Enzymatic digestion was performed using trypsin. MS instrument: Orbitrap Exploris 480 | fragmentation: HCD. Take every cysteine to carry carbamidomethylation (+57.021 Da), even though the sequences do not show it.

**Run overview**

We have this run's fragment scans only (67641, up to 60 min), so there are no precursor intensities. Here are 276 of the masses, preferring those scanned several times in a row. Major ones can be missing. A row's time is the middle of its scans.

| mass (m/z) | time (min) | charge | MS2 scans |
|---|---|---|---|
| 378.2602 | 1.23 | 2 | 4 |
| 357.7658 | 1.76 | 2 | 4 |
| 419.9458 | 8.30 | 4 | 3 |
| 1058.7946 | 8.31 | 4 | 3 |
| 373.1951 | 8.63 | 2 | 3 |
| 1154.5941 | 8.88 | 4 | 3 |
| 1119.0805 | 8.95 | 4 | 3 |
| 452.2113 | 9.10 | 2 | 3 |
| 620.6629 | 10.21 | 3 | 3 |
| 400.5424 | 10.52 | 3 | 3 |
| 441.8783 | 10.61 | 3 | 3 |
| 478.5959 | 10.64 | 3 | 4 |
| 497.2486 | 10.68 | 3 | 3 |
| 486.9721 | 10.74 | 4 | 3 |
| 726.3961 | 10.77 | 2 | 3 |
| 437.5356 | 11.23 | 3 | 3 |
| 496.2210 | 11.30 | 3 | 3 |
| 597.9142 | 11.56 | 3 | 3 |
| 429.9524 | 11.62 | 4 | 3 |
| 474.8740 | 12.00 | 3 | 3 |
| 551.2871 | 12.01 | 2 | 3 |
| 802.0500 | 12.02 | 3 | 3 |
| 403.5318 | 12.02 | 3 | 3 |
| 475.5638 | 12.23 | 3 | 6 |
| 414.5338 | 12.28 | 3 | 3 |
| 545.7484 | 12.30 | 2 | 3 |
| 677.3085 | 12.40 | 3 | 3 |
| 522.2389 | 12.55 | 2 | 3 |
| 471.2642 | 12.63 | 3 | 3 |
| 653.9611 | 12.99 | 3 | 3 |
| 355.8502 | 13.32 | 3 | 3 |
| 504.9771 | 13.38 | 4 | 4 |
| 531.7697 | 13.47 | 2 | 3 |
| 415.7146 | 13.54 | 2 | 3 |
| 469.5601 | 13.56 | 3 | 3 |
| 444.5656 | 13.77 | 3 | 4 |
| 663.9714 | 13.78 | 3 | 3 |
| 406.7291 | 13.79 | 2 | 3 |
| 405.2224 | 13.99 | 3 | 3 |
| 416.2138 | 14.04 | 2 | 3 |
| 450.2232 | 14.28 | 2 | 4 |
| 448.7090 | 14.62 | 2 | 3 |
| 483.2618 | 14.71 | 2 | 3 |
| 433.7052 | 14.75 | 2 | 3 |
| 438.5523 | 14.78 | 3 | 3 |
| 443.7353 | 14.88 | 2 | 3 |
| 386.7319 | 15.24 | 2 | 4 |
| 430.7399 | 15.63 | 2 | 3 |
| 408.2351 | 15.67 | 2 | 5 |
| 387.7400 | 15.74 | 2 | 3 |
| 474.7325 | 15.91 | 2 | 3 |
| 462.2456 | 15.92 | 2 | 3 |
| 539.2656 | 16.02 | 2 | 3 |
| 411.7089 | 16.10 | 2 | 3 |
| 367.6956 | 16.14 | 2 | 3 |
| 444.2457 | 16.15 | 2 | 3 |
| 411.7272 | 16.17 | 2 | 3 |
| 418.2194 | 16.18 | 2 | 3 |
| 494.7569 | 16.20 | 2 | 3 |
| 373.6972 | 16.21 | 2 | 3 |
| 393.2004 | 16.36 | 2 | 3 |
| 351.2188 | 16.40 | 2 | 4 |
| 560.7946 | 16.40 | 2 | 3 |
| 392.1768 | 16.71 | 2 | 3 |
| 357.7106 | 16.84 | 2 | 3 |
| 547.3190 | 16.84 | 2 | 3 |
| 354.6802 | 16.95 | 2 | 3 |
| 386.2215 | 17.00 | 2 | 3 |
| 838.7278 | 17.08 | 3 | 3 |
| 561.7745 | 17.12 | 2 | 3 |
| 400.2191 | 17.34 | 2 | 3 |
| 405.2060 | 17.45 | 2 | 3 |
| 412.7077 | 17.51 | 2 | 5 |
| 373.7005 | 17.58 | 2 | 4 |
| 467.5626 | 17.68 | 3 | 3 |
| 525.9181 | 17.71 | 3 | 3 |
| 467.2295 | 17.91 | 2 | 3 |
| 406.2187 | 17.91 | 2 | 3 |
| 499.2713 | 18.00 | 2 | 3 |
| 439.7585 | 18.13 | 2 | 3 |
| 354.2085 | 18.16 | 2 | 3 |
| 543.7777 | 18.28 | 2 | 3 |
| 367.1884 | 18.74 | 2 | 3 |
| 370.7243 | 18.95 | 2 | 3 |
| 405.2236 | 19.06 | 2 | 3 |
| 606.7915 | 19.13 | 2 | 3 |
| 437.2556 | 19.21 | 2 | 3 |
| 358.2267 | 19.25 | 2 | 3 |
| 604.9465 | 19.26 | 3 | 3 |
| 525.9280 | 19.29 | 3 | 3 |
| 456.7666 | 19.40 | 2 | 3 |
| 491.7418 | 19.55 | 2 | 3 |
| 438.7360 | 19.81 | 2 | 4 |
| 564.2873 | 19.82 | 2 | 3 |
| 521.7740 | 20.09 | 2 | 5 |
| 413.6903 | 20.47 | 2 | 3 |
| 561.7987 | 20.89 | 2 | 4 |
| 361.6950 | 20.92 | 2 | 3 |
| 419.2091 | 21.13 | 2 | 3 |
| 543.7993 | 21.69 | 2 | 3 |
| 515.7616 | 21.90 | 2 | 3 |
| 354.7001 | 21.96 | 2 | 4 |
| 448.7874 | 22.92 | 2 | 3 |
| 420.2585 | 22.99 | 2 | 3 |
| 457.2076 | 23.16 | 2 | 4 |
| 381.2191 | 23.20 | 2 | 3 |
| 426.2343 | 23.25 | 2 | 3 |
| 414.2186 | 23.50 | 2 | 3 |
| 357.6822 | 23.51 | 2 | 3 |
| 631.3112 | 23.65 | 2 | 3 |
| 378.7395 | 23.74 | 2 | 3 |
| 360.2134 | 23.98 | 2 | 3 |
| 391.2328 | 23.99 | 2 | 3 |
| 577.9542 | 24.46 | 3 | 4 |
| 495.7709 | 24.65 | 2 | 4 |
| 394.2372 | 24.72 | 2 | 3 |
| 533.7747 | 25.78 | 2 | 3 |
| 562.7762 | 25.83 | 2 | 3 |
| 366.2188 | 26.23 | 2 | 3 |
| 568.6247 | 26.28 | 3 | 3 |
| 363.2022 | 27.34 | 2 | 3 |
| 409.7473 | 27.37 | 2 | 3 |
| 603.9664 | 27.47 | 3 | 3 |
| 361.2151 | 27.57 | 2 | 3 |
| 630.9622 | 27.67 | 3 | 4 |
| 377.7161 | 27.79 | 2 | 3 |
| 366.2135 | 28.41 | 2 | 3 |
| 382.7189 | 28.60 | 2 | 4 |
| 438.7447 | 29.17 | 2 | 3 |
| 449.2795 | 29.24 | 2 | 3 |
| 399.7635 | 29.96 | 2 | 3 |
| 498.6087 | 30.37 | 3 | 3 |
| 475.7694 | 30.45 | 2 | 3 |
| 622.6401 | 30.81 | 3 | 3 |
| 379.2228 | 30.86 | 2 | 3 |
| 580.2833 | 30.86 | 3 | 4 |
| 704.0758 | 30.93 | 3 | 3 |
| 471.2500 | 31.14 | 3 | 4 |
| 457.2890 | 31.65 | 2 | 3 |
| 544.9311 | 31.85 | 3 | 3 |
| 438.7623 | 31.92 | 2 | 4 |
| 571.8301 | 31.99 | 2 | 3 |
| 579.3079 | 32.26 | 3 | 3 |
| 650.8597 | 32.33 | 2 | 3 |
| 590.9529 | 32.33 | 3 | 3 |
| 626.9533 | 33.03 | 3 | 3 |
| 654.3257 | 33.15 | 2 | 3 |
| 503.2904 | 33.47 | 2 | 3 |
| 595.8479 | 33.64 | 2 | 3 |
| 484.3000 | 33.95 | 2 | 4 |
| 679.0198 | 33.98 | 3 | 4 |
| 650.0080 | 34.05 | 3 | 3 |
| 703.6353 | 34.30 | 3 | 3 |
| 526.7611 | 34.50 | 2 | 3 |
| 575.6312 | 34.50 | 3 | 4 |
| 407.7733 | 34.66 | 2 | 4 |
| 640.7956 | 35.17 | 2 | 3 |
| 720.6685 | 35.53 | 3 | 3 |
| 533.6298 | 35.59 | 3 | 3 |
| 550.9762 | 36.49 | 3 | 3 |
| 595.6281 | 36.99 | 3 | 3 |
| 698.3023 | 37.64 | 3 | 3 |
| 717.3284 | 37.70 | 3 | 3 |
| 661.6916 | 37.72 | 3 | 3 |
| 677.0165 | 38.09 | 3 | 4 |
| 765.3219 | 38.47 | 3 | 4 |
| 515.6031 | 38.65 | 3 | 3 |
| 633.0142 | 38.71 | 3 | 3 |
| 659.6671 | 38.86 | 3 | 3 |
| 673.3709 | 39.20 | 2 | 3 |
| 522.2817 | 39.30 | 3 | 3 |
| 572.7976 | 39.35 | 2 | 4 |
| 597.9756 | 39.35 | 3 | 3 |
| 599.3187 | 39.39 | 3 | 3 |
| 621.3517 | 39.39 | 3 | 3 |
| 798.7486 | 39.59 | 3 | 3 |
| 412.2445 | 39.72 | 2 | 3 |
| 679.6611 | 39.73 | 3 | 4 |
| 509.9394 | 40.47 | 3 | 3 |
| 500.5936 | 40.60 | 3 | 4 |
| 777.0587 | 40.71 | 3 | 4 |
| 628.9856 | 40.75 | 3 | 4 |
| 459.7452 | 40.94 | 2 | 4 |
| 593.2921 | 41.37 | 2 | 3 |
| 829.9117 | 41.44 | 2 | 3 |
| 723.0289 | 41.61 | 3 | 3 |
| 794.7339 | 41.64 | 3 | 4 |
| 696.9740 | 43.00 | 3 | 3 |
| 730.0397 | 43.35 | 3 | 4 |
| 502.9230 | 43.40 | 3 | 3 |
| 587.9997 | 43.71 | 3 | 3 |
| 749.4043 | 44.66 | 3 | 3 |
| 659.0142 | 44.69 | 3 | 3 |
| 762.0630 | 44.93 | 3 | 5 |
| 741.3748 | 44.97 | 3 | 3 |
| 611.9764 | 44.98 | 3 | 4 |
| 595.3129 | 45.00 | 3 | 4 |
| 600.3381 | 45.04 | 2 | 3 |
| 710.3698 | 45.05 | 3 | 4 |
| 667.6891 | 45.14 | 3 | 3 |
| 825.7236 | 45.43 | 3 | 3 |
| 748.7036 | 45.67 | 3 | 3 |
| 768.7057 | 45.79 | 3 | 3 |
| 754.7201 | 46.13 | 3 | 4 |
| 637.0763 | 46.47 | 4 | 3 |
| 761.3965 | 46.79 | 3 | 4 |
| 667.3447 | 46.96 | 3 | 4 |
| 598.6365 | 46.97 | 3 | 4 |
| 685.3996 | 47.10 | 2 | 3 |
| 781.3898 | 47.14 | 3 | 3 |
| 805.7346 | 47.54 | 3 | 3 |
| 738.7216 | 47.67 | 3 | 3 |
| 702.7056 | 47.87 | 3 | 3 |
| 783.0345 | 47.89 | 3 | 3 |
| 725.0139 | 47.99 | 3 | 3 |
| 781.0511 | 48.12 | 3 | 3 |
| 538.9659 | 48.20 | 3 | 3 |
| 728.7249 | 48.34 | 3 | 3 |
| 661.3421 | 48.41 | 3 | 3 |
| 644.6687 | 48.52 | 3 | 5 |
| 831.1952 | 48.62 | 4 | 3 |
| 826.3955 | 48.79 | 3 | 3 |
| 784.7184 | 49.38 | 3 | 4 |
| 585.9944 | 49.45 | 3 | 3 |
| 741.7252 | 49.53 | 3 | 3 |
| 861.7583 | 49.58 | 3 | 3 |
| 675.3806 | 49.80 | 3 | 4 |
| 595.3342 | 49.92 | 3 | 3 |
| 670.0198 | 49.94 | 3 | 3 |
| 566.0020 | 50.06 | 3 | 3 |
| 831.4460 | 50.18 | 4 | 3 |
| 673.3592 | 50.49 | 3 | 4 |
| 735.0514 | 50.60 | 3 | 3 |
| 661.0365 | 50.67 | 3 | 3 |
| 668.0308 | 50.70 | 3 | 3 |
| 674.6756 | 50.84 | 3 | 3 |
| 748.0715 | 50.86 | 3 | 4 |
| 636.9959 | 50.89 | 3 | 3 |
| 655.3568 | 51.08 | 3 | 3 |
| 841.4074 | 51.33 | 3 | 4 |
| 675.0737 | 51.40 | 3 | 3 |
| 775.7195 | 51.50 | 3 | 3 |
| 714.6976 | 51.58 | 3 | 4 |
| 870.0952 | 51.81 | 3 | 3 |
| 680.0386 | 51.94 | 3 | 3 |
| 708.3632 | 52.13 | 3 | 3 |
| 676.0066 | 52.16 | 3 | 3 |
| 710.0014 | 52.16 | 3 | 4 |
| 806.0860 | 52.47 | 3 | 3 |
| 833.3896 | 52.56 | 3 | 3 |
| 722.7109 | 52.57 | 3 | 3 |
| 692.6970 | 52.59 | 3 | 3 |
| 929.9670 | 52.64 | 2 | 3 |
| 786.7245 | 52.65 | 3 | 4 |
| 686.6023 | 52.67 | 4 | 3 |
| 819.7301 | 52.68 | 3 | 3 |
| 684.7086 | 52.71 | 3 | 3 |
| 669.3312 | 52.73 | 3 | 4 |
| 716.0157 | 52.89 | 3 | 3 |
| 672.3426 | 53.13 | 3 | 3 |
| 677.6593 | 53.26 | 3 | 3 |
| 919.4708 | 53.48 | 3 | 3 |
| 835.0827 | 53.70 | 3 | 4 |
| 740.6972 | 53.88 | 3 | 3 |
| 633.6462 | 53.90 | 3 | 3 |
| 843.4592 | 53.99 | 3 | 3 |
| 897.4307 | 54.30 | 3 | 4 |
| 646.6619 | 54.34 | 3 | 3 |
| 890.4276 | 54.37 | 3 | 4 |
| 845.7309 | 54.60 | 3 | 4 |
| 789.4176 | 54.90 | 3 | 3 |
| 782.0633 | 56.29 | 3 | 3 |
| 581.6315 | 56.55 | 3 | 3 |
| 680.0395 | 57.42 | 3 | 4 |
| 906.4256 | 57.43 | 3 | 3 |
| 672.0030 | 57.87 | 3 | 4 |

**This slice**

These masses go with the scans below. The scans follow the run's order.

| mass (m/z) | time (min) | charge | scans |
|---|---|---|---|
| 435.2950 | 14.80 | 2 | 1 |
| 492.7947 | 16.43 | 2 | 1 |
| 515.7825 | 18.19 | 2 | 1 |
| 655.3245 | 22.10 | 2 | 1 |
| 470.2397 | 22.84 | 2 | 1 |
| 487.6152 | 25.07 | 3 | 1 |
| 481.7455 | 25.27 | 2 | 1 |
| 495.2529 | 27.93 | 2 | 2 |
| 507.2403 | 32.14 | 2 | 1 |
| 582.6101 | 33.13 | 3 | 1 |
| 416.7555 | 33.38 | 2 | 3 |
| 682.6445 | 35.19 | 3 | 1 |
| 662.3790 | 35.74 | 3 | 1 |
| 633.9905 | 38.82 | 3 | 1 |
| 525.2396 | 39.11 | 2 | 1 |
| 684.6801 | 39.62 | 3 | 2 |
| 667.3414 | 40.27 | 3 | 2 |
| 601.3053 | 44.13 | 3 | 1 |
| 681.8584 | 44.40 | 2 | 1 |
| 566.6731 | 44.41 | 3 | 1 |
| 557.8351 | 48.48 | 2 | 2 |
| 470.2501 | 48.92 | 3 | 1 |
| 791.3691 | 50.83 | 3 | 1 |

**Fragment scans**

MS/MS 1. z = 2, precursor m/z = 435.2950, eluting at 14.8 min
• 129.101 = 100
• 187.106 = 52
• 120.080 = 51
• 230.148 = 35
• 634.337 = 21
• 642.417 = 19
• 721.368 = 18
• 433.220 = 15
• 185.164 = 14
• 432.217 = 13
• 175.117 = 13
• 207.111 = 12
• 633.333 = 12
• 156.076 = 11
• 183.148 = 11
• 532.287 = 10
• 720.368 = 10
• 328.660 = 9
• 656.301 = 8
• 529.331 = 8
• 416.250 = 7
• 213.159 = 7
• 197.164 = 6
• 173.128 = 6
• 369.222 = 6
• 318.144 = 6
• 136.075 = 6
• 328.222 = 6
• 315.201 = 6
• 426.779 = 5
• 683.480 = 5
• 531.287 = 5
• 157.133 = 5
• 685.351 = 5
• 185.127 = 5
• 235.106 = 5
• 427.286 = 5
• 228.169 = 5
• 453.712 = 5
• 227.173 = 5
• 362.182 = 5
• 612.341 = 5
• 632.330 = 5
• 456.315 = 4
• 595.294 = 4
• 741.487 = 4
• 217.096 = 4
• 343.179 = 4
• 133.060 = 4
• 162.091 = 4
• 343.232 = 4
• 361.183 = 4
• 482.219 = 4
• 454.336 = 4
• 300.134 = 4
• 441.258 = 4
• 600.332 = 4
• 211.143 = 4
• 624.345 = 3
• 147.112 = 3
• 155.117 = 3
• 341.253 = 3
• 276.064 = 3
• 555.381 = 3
Shortlist:
1. KVLITKPA, 99%
Labelled peaks: 187.106 -> y2, 315.201 -> y3, 416.250 -> y4, 529.331 -> y5, 642.417 -> y6, 741.487 -> y7, 228.169 -> b2, 341.253 -> b3, 454.336 -> b4, 555.381 -> b5, 683.480 -> b6, 211.143 -> b2-NH3, 426.779 -> precursor-NH3²⁺

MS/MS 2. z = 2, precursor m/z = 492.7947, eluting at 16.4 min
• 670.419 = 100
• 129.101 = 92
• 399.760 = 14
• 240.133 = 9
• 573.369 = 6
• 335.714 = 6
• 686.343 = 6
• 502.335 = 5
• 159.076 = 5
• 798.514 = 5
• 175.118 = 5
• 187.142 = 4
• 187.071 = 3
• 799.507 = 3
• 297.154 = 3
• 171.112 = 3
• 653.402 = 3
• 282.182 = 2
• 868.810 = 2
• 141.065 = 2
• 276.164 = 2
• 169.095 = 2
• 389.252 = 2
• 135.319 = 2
Shortlist:
1. GEKPALLTR, 99%
Labelled peaks: 175.118 -> y1, 276.164 -> y2, 389.252 -> y3, 502.335 -> y4, 573.369 -> y5, 670.419 -> y6, 335.714 -> y6²⁺, 798.514 -> y7, 399.760 -> y7²⁺, 187.071 -> b2, 653.402 -> y6-NH3, 297.154 -> b3-H2O, 159.076 -> a2, 169.095 -> int. PA, 282.182 -> int. PAL

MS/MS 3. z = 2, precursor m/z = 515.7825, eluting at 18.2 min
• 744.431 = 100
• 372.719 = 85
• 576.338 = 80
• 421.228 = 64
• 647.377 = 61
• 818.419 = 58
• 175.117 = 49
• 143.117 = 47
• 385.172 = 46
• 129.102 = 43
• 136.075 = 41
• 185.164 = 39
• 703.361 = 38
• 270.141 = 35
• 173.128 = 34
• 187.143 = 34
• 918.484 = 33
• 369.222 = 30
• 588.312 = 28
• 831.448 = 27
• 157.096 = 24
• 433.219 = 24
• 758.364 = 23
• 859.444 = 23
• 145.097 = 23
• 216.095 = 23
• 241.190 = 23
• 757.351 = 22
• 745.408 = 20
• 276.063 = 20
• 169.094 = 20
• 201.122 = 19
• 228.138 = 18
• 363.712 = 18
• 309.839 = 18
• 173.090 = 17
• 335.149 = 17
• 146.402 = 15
Shortlist: unidentified

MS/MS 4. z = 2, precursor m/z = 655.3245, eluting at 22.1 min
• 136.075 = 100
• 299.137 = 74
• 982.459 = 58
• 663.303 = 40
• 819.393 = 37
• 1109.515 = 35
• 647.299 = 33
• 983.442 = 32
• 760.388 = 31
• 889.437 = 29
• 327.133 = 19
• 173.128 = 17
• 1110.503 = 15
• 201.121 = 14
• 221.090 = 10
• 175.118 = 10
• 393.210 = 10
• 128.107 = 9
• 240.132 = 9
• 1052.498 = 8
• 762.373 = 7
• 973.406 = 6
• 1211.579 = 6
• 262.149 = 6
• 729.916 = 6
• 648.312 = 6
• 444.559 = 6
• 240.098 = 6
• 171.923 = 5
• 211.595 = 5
Shortlist:
1. VTGYELGQTADR, 99%
Labelled peaks: 175.118 -> y1, 647.299 -> y6, 760.388 -> y7, 889.437 -> y8, 1052.498 -> y9, 1109.515 -> y10, 201.121 -> b2, 240.132 -> b3-H2O, 173.128 -> a2, 221.090 -> int. GY, 136.075 -> immonium Y

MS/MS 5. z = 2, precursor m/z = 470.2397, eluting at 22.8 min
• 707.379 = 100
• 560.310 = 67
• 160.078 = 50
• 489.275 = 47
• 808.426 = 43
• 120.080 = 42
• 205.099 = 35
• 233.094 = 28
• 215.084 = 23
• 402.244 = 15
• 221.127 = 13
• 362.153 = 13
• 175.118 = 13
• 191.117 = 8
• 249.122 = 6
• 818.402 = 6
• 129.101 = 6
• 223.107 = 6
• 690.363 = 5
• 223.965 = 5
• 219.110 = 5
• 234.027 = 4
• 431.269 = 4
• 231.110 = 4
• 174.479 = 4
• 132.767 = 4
Shortlist:
1. MTFASGAVR, 99%
Labelled peaks: 175.118 -> y1, 402.244 -> y4, 489.275 -> y5, 560.310 -> y6, 707.379 -> y7, 808.426 -> y8, 233.094 -> b2, 215.084 -> b2-H2O, 362.153 -> b3-H2O, 205.099 -> a2, 191.117 -> int. FA-CO, 219.110 -> int. FA, 221.127 -> int. TF-CO, 231.110 -> int. TF-H2O, 249.122 -> int. TF, 120.080 -> immonium F

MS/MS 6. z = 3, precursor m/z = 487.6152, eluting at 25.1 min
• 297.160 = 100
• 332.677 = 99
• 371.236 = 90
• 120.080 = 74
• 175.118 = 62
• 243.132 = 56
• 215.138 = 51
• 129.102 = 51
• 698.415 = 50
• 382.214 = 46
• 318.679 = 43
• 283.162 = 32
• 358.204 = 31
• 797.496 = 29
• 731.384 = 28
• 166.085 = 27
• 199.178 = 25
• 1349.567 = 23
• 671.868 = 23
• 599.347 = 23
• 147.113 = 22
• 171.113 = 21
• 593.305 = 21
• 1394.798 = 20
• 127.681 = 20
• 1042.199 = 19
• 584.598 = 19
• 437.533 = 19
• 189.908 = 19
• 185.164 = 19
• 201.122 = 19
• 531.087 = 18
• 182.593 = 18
Shortlist:
1. GRLEHAVVLDPVR, 99%
Labelled peaks: 175.118 -> y1, 371.236 -> y3, 599.347 -> y5, 698.415 -> y6, 797.496 -> y7, 593.305 -> b5, 297.160 -> b5²⁺, 332.677 -> b6²⁺, 382.214 -> b7²⁺, 171.113 -> int. AV, 215.138 -> int. LE-CO, 243.132 -> int. LE

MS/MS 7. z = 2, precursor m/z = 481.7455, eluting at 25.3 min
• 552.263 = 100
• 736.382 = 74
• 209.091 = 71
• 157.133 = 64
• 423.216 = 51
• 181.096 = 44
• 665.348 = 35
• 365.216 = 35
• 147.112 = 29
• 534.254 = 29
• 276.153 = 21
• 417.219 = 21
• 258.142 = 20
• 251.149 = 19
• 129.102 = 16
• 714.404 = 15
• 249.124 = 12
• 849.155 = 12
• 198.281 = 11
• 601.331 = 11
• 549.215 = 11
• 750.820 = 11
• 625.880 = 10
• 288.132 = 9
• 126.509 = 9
Shortlist:
1. EPAIEFEK, 99%
Labelled peaks: 147.112 -> y1, 276.153 -> y2, 423.216 -> y3, 552.263 -> y4, 665.348 -> y5, 736.382 -> y6, 417.219 -> y7²⁺, 129.102 -> y1-H2O, 258.142 -> y2-H2O, 534.254 -> y4-H2O, 209.091 -> b2-H2O

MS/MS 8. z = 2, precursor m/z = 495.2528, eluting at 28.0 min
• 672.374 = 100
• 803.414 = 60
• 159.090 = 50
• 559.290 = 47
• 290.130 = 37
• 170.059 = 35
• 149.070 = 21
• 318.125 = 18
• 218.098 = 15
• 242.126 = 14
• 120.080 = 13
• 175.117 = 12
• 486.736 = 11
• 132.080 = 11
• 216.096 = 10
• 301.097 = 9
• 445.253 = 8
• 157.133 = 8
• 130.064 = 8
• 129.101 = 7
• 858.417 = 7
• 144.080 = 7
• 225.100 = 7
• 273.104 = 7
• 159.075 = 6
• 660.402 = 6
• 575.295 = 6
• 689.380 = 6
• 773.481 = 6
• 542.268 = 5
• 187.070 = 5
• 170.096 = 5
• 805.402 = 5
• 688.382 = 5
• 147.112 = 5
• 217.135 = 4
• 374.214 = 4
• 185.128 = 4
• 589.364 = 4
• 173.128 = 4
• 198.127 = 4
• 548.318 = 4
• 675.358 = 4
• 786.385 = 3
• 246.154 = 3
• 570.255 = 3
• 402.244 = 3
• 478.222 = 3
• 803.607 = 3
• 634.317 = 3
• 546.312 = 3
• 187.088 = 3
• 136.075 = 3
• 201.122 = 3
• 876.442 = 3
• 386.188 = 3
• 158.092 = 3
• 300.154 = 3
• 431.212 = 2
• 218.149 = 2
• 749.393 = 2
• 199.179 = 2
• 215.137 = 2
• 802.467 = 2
Shortlist:
1. WMINAQAR, 99%
Labelled peaks: 175.117 -> y1, 246.154 -> y2, 374.214 -> y3, 445.253 -> y4, 559.290 -> y5, 672.374 -> y6, 803.414 -> y7, 318.125 -> b2, 431.212 -> b3, 158.092 -> y1-NH3, 542.268 -> y5-NH3, 786.385 -> y7-NH3, 290.130 -> a2, 486.736 -> precursor-NH3²⁺, 159.090 -> immonium W

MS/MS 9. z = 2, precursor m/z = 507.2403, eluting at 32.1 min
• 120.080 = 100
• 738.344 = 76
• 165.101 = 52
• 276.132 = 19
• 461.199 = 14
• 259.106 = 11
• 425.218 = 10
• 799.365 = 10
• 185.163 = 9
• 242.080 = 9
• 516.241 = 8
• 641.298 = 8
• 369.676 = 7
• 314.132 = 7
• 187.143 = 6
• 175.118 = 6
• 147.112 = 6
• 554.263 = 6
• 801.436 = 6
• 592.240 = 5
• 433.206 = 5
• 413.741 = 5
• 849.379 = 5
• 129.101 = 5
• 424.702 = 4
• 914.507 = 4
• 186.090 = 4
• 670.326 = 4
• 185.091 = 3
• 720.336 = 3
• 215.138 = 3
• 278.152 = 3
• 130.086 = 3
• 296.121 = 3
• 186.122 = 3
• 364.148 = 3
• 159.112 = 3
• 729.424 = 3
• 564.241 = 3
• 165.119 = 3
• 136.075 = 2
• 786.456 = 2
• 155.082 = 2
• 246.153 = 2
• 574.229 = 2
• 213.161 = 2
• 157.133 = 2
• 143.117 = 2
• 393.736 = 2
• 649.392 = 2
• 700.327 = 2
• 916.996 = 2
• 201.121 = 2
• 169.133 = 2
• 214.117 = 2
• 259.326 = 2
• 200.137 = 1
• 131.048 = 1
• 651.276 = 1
Shortlist:
1. FQPSEFMK, 95%
Labelled peaks: 147.112 -> y1, 278.152 -> y2, 425.218 -> y3, 554.263 -> y4, 641.298 -> y5, 738.344 -> y6, 369.676 -> y6²⁺, 276.132 -> b2, 129.101 -> y1-H2O, 130.086 -> y1-NH3, 720.336 -> y6-H2O, 849.379 -> y7-NH3, 424.702 -> y7-H2O²⁺, 259.106 -> b2-NH3, 185.091 -> int. PS, 296.121 -> int. PSE-H2O, 314.132 -> int. PSE, 364.148 -> int. SEF, 461.199 -> int. PSEF, 592.240 -> int. PSEFM, 120.080 -> immonium F

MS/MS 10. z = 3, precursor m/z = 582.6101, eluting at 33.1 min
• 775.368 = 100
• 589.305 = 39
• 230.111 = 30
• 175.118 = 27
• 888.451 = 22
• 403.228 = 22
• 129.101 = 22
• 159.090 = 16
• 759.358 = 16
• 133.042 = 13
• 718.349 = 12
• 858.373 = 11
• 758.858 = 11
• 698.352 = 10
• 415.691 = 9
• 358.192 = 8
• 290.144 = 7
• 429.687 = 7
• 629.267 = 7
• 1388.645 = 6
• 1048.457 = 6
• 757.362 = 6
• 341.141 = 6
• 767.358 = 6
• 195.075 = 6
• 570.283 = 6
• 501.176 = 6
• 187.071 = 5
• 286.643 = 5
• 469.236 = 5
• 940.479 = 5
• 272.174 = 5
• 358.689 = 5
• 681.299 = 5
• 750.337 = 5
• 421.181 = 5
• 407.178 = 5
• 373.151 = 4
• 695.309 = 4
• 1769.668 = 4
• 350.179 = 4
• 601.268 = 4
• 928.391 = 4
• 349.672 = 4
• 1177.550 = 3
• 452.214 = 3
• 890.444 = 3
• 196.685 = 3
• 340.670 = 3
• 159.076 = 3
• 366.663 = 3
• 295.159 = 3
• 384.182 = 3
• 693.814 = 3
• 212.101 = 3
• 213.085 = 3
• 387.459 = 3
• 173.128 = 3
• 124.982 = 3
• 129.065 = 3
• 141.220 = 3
Shortlist:
1. TQKPDQCLGEWIDR, 90%
Labelled peaks: 175.118 -> y1, 290.144 -> y2, 403.228 -> y3, 589.305 -> y4, 295.159 -> y4²⁺, 718.349 -> y5, 775.368 -> y6, 888.451 -> y7, 758.858 -> y12²⁺, 230.111 -> b2, 570.283 -> b5, 349.672 -> b6²⁺, 858.373 -> b7, 429.687 -> b7²⁺, 286.643 -> y4-NH3²⁺, 757.362 -> y6-H2O, 750.337 -> y12-NH3²⁺, 212.101 -> b2-H2O, 213.085 -> b2-NH3, 340.670 -> b6-H2O²⁺, 421.181 -> b7-NH3²⁺, 159.076 -> int. GE-CO, 187.071 -> int. GE, 341.141 -> int. PDQ, 373.151 -> int. GEW, 469.236 -> int. QKPD, 501.176 -> int. PDQC, 133.042 -> immonium C(cam), 159.090 -> immonium W, 759.358 -> y12²⁺+i

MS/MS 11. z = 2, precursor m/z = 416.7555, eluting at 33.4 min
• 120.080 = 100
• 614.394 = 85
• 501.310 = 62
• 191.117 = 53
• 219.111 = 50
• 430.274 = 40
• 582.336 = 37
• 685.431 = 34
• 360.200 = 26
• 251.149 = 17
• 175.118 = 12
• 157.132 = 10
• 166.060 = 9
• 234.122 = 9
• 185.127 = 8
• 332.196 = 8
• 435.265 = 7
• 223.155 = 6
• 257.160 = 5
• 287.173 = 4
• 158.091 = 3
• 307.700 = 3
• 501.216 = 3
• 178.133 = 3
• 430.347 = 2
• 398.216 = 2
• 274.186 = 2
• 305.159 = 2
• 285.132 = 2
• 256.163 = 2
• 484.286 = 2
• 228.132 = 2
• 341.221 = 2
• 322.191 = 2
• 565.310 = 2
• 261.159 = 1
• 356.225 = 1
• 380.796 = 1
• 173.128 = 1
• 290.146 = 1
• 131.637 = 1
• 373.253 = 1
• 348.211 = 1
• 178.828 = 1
Shortlist:
1. FALAGVVR, 99%
Labelled peaks: 175.118 -> y1, 274.186 -> y2, 373.253 -> y3, 430.274 -> y4, 501.310 -> y5, 614.394 -> y6, 307.700 -> y6²⁺, 685.431 -> y7, 219.111 -> b2, 332.196 -> b3, 158.091 -> y1-NH3, 257.160 -> y2-NH3, 356.225 -> y3-NH3, 484.286 -> y5-NH3, 191.117 -> a2, 157.132 -> int. AL-CO, 185.127 -> int. AL, 228.132 -> int. AGV, 256.163 -> int. ALA, 120.080 -> immonium F

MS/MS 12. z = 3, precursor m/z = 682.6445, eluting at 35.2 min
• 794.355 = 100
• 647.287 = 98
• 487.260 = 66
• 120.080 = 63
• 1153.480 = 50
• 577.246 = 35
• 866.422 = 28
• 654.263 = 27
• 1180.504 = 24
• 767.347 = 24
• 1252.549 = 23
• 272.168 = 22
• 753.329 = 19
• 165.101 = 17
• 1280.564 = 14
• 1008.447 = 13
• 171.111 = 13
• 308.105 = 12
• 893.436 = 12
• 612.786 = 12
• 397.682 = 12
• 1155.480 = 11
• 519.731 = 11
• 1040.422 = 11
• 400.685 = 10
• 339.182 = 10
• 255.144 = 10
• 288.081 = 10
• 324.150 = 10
Shortlist: no reliable match

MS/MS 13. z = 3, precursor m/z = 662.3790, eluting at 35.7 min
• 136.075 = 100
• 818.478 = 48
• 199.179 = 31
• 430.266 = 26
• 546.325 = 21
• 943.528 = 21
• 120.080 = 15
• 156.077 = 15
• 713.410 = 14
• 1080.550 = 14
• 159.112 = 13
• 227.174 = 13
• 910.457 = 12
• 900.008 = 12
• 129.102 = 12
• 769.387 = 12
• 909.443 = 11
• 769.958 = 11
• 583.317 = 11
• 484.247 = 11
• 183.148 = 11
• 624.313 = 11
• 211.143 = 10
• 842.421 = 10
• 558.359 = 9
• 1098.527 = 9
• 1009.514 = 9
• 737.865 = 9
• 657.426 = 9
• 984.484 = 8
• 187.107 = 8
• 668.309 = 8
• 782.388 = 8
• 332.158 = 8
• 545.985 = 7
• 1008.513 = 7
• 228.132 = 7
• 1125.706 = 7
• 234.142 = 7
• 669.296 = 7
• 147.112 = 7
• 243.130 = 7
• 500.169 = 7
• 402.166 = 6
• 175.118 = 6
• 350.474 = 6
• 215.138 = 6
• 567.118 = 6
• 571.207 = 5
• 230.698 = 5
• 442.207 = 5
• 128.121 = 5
Shortlist:
1. VSYPIYHIQNIVKPVSK, 99%
Labelled peaks: 147.112 -> y1, 234.142 -> y2, 430.266 -> y4, 558.359 -> y5, 657.426 -> y6, 1125.706 -> y10, 713.410 -> y12²⁺, 769.958 -> y13²⁺, 818.478 -> y14²⁺, 545.985 -> y14³⁺, 900.008 -> y15²⁺, 943.528 -> y16²⁺, 187.107 -> b2, 129.102 -> y1-H2O, 332.158 -> b3-H2O, 842.421 -> b7-H2O, 159.112 -> a2, 183.148 -> int. PI-CO, 211.143 -> int. PI, 228.132 -> int. NI, 136.075 -> immonium Y

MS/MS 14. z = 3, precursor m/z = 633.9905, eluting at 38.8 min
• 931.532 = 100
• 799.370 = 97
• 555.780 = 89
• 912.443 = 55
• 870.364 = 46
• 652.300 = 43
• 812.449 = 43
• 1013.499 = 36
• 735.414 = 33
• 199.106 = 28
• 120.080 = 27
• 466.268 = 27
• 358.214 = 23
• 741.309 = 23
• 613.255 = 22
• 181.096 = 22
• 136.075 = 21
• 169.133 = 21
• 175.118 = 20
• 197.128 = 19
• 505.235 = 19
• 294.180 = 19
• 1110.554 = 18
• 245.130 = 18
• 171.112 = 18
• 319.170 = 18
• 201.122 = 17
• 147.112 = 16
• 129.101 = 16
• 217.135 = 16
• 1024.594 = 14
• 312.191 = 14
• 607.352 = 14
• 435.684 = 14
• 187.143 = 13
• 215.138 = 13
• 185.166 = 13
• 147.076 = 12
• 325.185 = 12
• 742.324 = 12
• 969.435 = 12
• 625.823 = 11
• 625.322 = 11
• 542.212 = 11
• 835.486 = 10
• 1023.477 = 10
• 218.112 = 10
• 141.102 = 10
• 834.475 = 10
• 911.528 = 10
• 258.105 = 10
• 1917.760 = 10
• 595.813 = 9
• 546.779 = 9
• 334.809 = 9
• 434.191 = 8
Shortlist:
1. HLCMAQEVPVQSFVVR, 99%
Labelled peaks: 175.118 -> y1, 607.352 -> y5, 735.414 -> y6, 834.475 -> y7, 931.532 -> y8, 466.268 -> y8²⁺, 542.212 -> b4, 613.255 -> b5, 741.309 -> b6, 870.364 -> b7, 435.684 -> b7²⁺, 969.435 -> b8, 325.185 -> int. PVQ, 120.080 -> immonium F

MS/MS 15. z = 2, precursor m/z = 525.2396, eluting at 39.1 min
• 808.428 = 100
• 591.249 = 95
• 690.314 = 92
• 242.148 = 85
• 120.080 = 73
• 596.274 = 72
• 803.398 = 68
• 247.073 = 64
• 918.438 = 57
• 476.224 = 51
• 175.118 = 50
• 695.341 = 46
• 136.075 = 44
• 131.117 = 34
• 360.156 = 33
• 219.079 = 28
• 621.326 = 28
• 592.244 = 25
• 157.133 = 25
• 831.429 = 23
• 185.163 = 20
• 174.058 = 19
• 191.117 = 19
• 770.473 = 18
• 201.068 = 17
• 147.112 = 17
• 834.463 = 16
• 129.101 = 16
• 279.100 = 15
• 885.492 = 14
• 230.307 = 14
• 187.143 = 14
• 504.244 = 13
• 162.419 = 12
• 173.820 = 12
Shortlist:
1. MDLVDWDR, 99%
Labelled peaks: 175.118 -> y1, 476.224 -> y3, 591.249 -> y4, 690.314 -> y5, 803.398 -> y6, 918.438 -> y7, 247.073 -> b2, 360.156 -> b3, 219.079 -> a2

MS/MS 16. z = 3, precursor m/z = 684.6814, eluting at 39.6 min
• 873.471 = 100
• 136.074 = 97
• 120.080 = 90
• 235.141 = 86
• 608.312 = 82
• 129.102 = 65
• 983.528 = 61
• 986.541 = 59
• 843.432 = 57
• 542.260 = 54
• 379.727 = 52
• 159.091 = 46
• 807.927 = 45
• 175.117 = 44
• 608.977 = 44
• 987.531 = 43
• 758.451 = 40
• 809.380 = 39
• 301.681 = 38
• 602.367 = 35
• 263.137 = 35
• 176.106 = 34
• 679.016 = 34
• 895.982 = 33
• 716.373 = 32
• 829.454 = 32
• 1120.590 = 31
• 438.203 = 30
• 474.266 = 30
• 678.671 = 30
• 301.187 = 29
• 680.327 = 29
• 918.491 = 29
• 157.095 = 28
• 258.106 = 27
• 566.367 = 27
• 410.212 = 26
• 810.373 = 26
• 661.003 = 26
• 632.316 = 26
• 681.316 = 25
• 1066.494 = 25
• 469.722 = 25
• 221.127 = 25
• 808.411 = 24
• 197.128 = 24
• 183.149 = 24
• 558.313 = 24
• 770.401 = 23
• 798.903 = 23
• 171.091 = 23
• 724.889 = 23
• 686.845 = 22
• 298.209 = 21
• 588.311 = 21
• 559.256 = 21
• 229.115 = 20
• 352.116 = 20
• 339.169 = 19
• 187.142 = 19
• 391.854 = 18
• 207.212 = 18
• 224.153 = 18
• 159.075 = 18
Shortlist:
1. ASAHAEIEQELN(deam)GVKDALR, 99%
Labelled peaks: 175.117 -> y1, 474.266 -> y4, 602.367 -> y5, 301.681 -> y5²⁺, 758.451 -> y7, 379.727 -> y7²⁺, 873.471 -> y8, 986.541 -> y9, 558.313 -> y10²⁺, 686.845 -> y12²⁺, 807.927 -> y14²⁺, 843.432 -> y15²⁺, 608.312 -> y16³⁺, 661.003 -> y18³⁺, 159.075 -> b2, 438.203 -> b5, 680.327 -> b7, 809.380 -> b8, 1066.494 -> b10, 798.903 -> y14-H2O²⁺, 410.212 -> a5, 678.671 -> precursor-H2O³⁺, 679.016 -> precursor-NH3³⁺

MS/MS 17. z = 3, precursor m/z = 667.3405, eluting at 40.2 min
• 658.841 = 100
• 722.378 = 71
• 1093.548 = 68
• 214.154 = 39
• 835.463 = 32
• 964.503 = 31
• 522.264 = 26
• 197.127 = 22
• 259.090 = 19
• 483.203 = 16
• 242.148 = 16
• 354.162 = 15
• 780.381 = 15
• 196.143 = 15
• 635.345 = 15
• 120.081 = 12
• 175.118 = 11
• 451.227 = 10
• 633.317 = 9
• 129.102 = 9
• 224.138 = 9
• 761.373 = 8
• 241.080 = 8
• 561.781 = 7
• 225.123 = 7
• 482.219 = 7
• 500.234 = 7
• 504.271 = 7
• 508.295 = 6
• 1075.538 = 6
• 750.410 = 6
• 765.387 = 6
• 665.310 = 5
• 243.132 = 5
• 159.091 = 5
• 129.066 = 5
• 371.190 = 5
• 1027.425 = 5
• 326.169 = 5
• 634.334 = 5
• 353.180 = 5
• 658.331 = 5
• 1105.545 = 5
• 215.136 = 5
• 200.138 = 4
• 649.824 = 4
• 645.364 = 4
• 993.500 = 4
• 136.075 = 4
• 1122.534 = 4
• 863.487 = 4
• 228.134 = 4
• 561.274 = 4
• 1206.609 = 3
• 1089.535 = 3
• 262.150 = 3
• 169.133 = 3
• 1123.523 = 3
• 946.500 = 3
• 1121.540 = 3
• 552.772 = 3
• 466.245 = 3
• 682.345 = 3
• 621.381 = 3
Shortlist:
1. KQEHELIENVFELESR, 90%
Labelled peaks: 175.118 -> y1, 262.150 -> y2, 504.271 -> y4, 633.317 -> y5, 780.381 -> y6, 993.500 -> y8, 1122.534 -> y9, 561.781 -> y9²⁺, 765.387 -> b6, 1121.540 -> b9, 561.274 -> b9²⁺, 120.081 -> b2-H2O²⁺, 552.772 -> b9-NH3²⁺

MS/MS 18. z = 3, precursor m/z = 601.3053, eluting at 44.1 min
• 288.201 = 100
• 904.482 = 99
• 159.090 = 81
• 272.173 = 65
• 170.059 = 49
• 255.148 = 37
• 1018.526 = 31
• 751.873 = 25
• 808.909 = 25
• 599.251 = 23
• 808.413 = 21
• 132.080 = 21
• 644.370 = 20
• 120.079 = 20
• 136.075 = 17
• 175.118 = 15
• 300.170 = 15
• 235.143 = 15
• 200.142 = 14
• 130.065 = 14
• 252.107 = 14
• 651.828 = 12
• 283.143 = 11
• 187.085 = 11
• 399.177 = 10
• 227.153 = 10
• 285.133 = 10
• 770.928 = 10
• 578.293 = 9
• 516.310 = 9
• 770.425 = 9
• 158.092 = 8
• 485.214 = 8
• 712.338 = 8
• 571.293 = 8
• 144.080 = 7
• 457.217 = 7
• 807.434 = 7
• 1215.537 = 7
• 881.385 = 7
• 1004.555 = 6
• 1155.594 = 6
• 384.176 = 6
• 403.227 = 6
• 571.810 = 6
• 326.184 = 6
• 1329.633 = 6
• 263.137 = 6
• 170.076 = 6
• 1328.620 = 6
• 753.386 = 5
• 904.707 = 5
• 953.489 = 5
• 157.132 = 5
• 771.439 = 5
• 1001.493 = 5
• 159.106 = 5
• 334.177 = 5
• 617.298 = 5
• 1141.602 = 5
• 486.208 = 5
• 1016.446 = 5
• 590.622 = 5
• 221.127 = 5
Shortlist:
1. WLAEFHNPYQLDIR, 99%
Labelled peaks: 175.118 -> y1, 288.201 -> y2, 403.227 -> y3, 516.310 -> y4, 644.370 -> y5, 807.434 -> y6, 904.482 -> y7, 1018.526 -> y8, 1155.594 -> y9, 578.293 -> y9²⁺, 651.828 -> y10²⁺, 751.873 -> y12²⁺, 808.413 -> y13²⁺, 300.170 -> b2, 158.092 -> y1-NH3, 1001.493 -> y8-NH3, 881.385 -> b7-NH3, 272.173 -> a2, 252.107 -> int. HN, 285.133 -> int. FH, 399.177 -> int. FHN, 485.214 -> int. AEFH, 120.079 -> immonium F, 136.075 -> immonium Y, 159.090 -> immonium W, 808.909 -> y13²⁺+i

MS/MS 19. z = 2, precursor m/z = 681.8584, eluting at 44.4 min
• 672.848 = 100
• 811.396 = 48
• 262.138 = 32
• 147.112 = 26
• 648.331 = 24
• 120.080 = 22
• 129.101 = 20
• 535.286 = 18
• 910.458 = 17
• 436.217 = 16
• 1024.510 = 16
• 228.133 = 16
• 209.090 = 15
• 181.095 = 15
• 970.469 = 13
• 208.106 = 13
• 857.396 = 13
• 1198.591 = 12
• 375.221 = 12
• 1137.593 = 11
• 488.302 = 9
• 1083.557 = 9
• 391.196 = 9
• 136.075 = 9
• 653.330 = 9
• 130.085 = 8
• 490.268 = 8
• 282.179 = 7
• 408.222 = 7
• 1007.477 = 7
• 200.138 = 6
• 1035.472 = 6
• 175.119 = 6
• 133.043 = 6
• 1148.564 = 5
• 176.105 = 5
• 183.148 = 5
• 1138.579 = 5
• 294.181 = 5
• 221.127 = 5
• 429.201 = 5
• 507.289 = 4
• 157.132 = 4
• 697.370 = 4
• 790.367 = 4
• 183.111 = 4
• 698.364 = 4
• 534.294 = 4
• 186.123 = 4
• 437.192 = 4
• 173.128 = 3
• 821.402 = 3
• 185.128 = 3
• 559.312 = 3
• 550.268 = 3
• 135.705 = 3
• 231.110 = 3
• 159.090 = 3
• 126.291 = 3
Shortlist:
1. QPLNVYCLLDK, 99%
Labelled peaks: 147.112 -> y1, 262.138 -> y2, 375.221 -> y3, 488.302 -> y4, 648.331 -> y5, 811.396 -> y6, 910.458 -> y7, 1024.510 -> y8, 1137.593 -> y9, 129.101 -> y1-H2O, 130.085 -> y1-NH3, 1007.477 -> y8-NH3, 208.106 -> b2-H2O, 209.090 -> b2-NH3, 436.217 -> b4-NH3, 534.294 -> b5-H2O, 535.286 -> b5-NH3, 697.370 -> b6-H2O, 857.396 -> b7-H2O, 970.469 -> b8-H2O, 1083.557 -> b9-H2O, 1198.591 -> b10-H2O, 672.848 -> precursor-H2O²⁺, 200.138 -> int. LN-CO, 228.133 -> int. LN, 550.268 -> int. YCLL, 133.043 -> immonium C(cam), 136.075 -> immonium Y

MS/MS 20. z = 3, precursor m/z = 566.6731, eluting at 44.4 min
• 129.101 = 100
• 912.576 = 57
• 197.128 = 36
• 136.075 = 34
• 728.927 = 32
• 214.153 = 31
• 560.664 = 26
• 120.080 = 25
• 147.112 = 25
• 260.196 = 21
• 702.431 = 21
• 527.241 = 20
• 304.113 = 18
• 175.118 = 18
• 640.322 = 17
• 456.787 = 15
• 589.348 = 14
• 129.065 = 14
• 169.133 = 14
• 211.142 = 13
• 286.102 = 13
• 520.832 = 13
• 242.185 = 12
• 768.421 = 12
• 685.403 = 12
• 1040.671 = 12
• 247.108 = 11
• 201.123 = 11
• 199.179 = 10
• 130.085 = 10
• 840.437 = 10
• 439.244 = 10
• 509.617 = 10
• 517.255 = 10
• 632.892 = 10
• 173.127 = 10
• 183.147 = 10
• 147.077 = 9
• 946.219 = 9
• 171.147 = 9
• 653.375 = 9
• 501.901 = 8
Shortlist:
1. QISSEIKPLLSIELK, 99%
Labelled peaks: 147.112 -> y1, 260.196 -> y2, 589.348 -> y5, 702.431 -> y6, 912.576 -> y8, 456.787 -> y8²⁺, 1040.671 -> y9, 520.832 -> y9²⁺, 728.927 -> y13²⁺, 129.101 -> y1-H2O, 130.085 -> y1-NH3, 242.185 -> y2-H2O, 685.403 -> y6-NH3, 632.892 -> y11-H2O²⁺, 527.241 -> b5-H2O, 640.322 -> b6-H2O, 768.421 -> b7-H2O, 214.153 -> a2, 560.664 -> precursor-H2O³⁺, 173.127 -> int. IS-CO, 183.147 -> int. PL-CO, 201.123 -> int. IS, 211.142 -> int. PL, 286.102 -> int. SSE-H2O, 304.113 -> int. SSE

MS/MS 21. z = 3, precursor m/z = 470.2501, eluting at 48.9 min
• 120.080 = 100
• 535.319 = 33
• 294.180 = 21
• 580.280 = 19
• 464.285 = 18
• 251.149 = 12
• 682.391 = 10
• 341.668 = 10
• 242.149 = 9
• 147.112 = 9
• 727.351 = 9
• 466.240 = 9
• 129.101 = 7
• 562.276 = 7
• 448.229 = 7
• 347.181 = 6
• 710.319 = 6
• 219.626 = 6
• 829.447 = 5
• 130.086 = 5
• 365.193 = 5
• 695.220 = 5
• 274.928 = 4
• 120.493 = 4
Shortlist:
1. HLNTNFFAGLFK, 99%
Labelled peaks: 147.112 -> y1, 294.180 -> y2, 464.285 -> y4, 535.319 -> y5, 682.391 -> y6, 829.447 -> y7, 251.149 -> b2, 365.193 -> b3, 466.240 -> b4, 580.280 -> b5, 727.351 -> b6, 129.101 -> y1-H2O, 130.086 -> y1-NH3, 347.181 -> b3-H2O, 448.229 -> b4-H2O, 562.276 -> b5-H2O, 710.319 -> b6-NH3, 242.149 -> int. AGL, 120.080 -> immonium F

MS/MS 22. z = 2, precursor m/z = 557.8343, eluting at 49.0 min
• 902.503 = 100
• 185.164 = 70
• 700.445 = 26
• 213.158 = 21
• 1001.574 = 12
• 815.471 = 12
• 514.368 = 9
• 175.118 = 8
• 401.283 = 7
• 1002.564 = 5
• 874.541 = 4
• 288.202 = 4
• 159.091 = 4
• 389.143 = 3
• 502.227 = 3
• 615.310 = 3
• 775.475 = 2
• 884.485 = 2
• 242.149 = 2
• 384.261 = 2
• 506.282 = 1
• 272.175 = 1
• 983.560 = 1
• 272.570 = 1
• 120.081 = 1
Shortlist:
1. LVSDWLLIR, 99%
Labelled peaks: 175.118 -> y1, 288.202 -> y2, 401.283 -> y3, 514.368 -> y4, 700.445 -> y5, 815.471 -> y6, 902.503 -> y7, 1001.574 -> y8, 213.158 -> b2, 384.261 -> y3-NH3, 884.485 -> y7-H2O, 983.560 -> y8-H2O, 185.164 -> a2, 389.143 -> int. SDW, 502.227 -> int. SDWL, 159.091 -> immonium W

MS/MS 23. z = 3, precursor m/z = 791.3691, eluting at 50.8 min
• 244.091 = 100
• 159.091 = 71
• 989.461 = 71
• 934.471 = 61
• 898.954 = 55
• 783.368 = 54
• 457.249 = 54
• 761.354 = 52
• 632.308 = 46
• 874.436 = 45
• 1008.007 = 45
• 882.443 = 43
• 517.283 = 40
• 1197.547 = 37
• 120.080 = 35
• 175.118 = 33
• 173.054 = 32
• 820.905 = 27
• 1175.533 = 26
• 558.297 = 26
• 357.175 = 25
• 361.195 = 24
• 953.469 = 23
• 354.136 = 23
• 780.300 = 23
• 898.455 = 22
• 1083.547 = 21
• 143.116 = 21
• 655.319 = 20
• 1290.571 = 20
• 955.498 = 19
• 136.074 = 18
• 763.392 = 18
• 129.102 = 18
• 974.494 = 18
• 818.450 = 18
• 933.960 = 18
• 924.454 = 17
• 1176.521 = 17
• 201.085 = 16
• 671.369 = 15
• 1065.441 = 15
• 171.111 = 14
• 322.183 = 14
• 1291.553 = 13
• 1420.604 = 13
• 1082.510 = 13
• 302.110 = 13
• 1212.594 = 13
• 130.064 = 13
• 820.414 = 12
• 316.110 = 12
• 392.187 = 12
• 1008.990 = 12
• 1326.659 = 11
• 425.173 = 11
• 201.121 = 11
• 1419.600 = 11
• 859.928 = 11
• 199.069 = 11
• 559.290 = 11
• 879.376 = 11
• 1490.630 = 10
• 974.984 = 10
Shortlist:
1. ALHAFDQVAEDWDLEDGVWR, 99%
Labelled peaks: 175.118 -> y1, 361.195 -> y2, 517.283 -> y4, 632.308 -> y5, 761.354 -> y6, 874.436 -> y7, 989.461 -> y8, 1175.533 -> y9, 1290.571 -> y10, 1419.600 -> y11, 1490.630 -> y12, 322.183 -> b3, 655.319 -> b6, 783.368 -> b7, 392.187 -> b7²⁺, 882.443 -> b8, 953.469 -> b9, 1082.510 -> b10, 1197.547 -> b11, 143.116 -> int. VA-CO, 171.111 -> int. VA, 173.054 -> int. DG, 201.085 -> int. AE, 244.091 -> int. DQ, 302.110 -> int. DW, 316.110 -> int. AED, 120.080 -> immonium F, 159.091 -> immonium W, 1420.604 -> y11+i

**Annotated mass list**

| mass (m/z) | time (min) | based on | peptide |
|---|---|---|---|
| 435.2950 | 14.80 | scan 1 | KVLITKPA |
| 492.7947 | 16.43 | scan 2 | GEKPALLTR |
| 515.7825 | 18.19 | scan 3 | not assigned |
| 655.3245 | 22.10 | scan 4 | VTGYELGQTADR |
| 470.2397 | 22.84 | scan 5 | MTFASGAVR |
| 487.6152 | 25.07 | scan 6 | GRLEHAVVLDPVR |
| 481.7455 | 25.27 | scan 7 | EPAIEFEK |
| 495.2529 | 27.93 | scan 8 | WMINAQAR |
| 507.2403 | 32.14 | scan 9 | FQPSEFMK |
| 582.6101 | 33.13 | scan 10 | TQKPDQCLGEWIDR |
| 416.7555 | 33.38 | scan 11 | FALAGVVR |
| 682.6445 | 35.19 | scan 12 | not assigned |
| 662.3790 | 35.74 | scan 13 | VSYPIYHIQNIVKPVSK |
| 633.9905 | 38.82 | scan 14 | HLCMAQEVPVQSFVVR |
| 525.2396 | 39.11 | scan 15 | MDLVDWDR |
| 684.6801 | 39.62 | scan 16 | ASAHAEIEQELN(deam)GVKDALR |
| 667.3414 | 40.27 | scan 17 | KQEHELIENVFELESR |
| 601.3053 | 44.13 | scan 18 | WLAEFHNPYQLDIR |
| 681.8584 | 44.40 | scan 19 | QPLNVYCLLDK |
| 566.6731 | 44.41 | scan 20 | QISSEIKPLLSIELK |
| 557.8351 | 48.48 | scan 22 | LVSDWLLIR |
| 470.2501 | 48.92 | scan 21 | HLNTNFFAGLFK |
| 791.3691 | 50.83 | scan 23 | ALHAFDQVAEDWDLEDGVWR |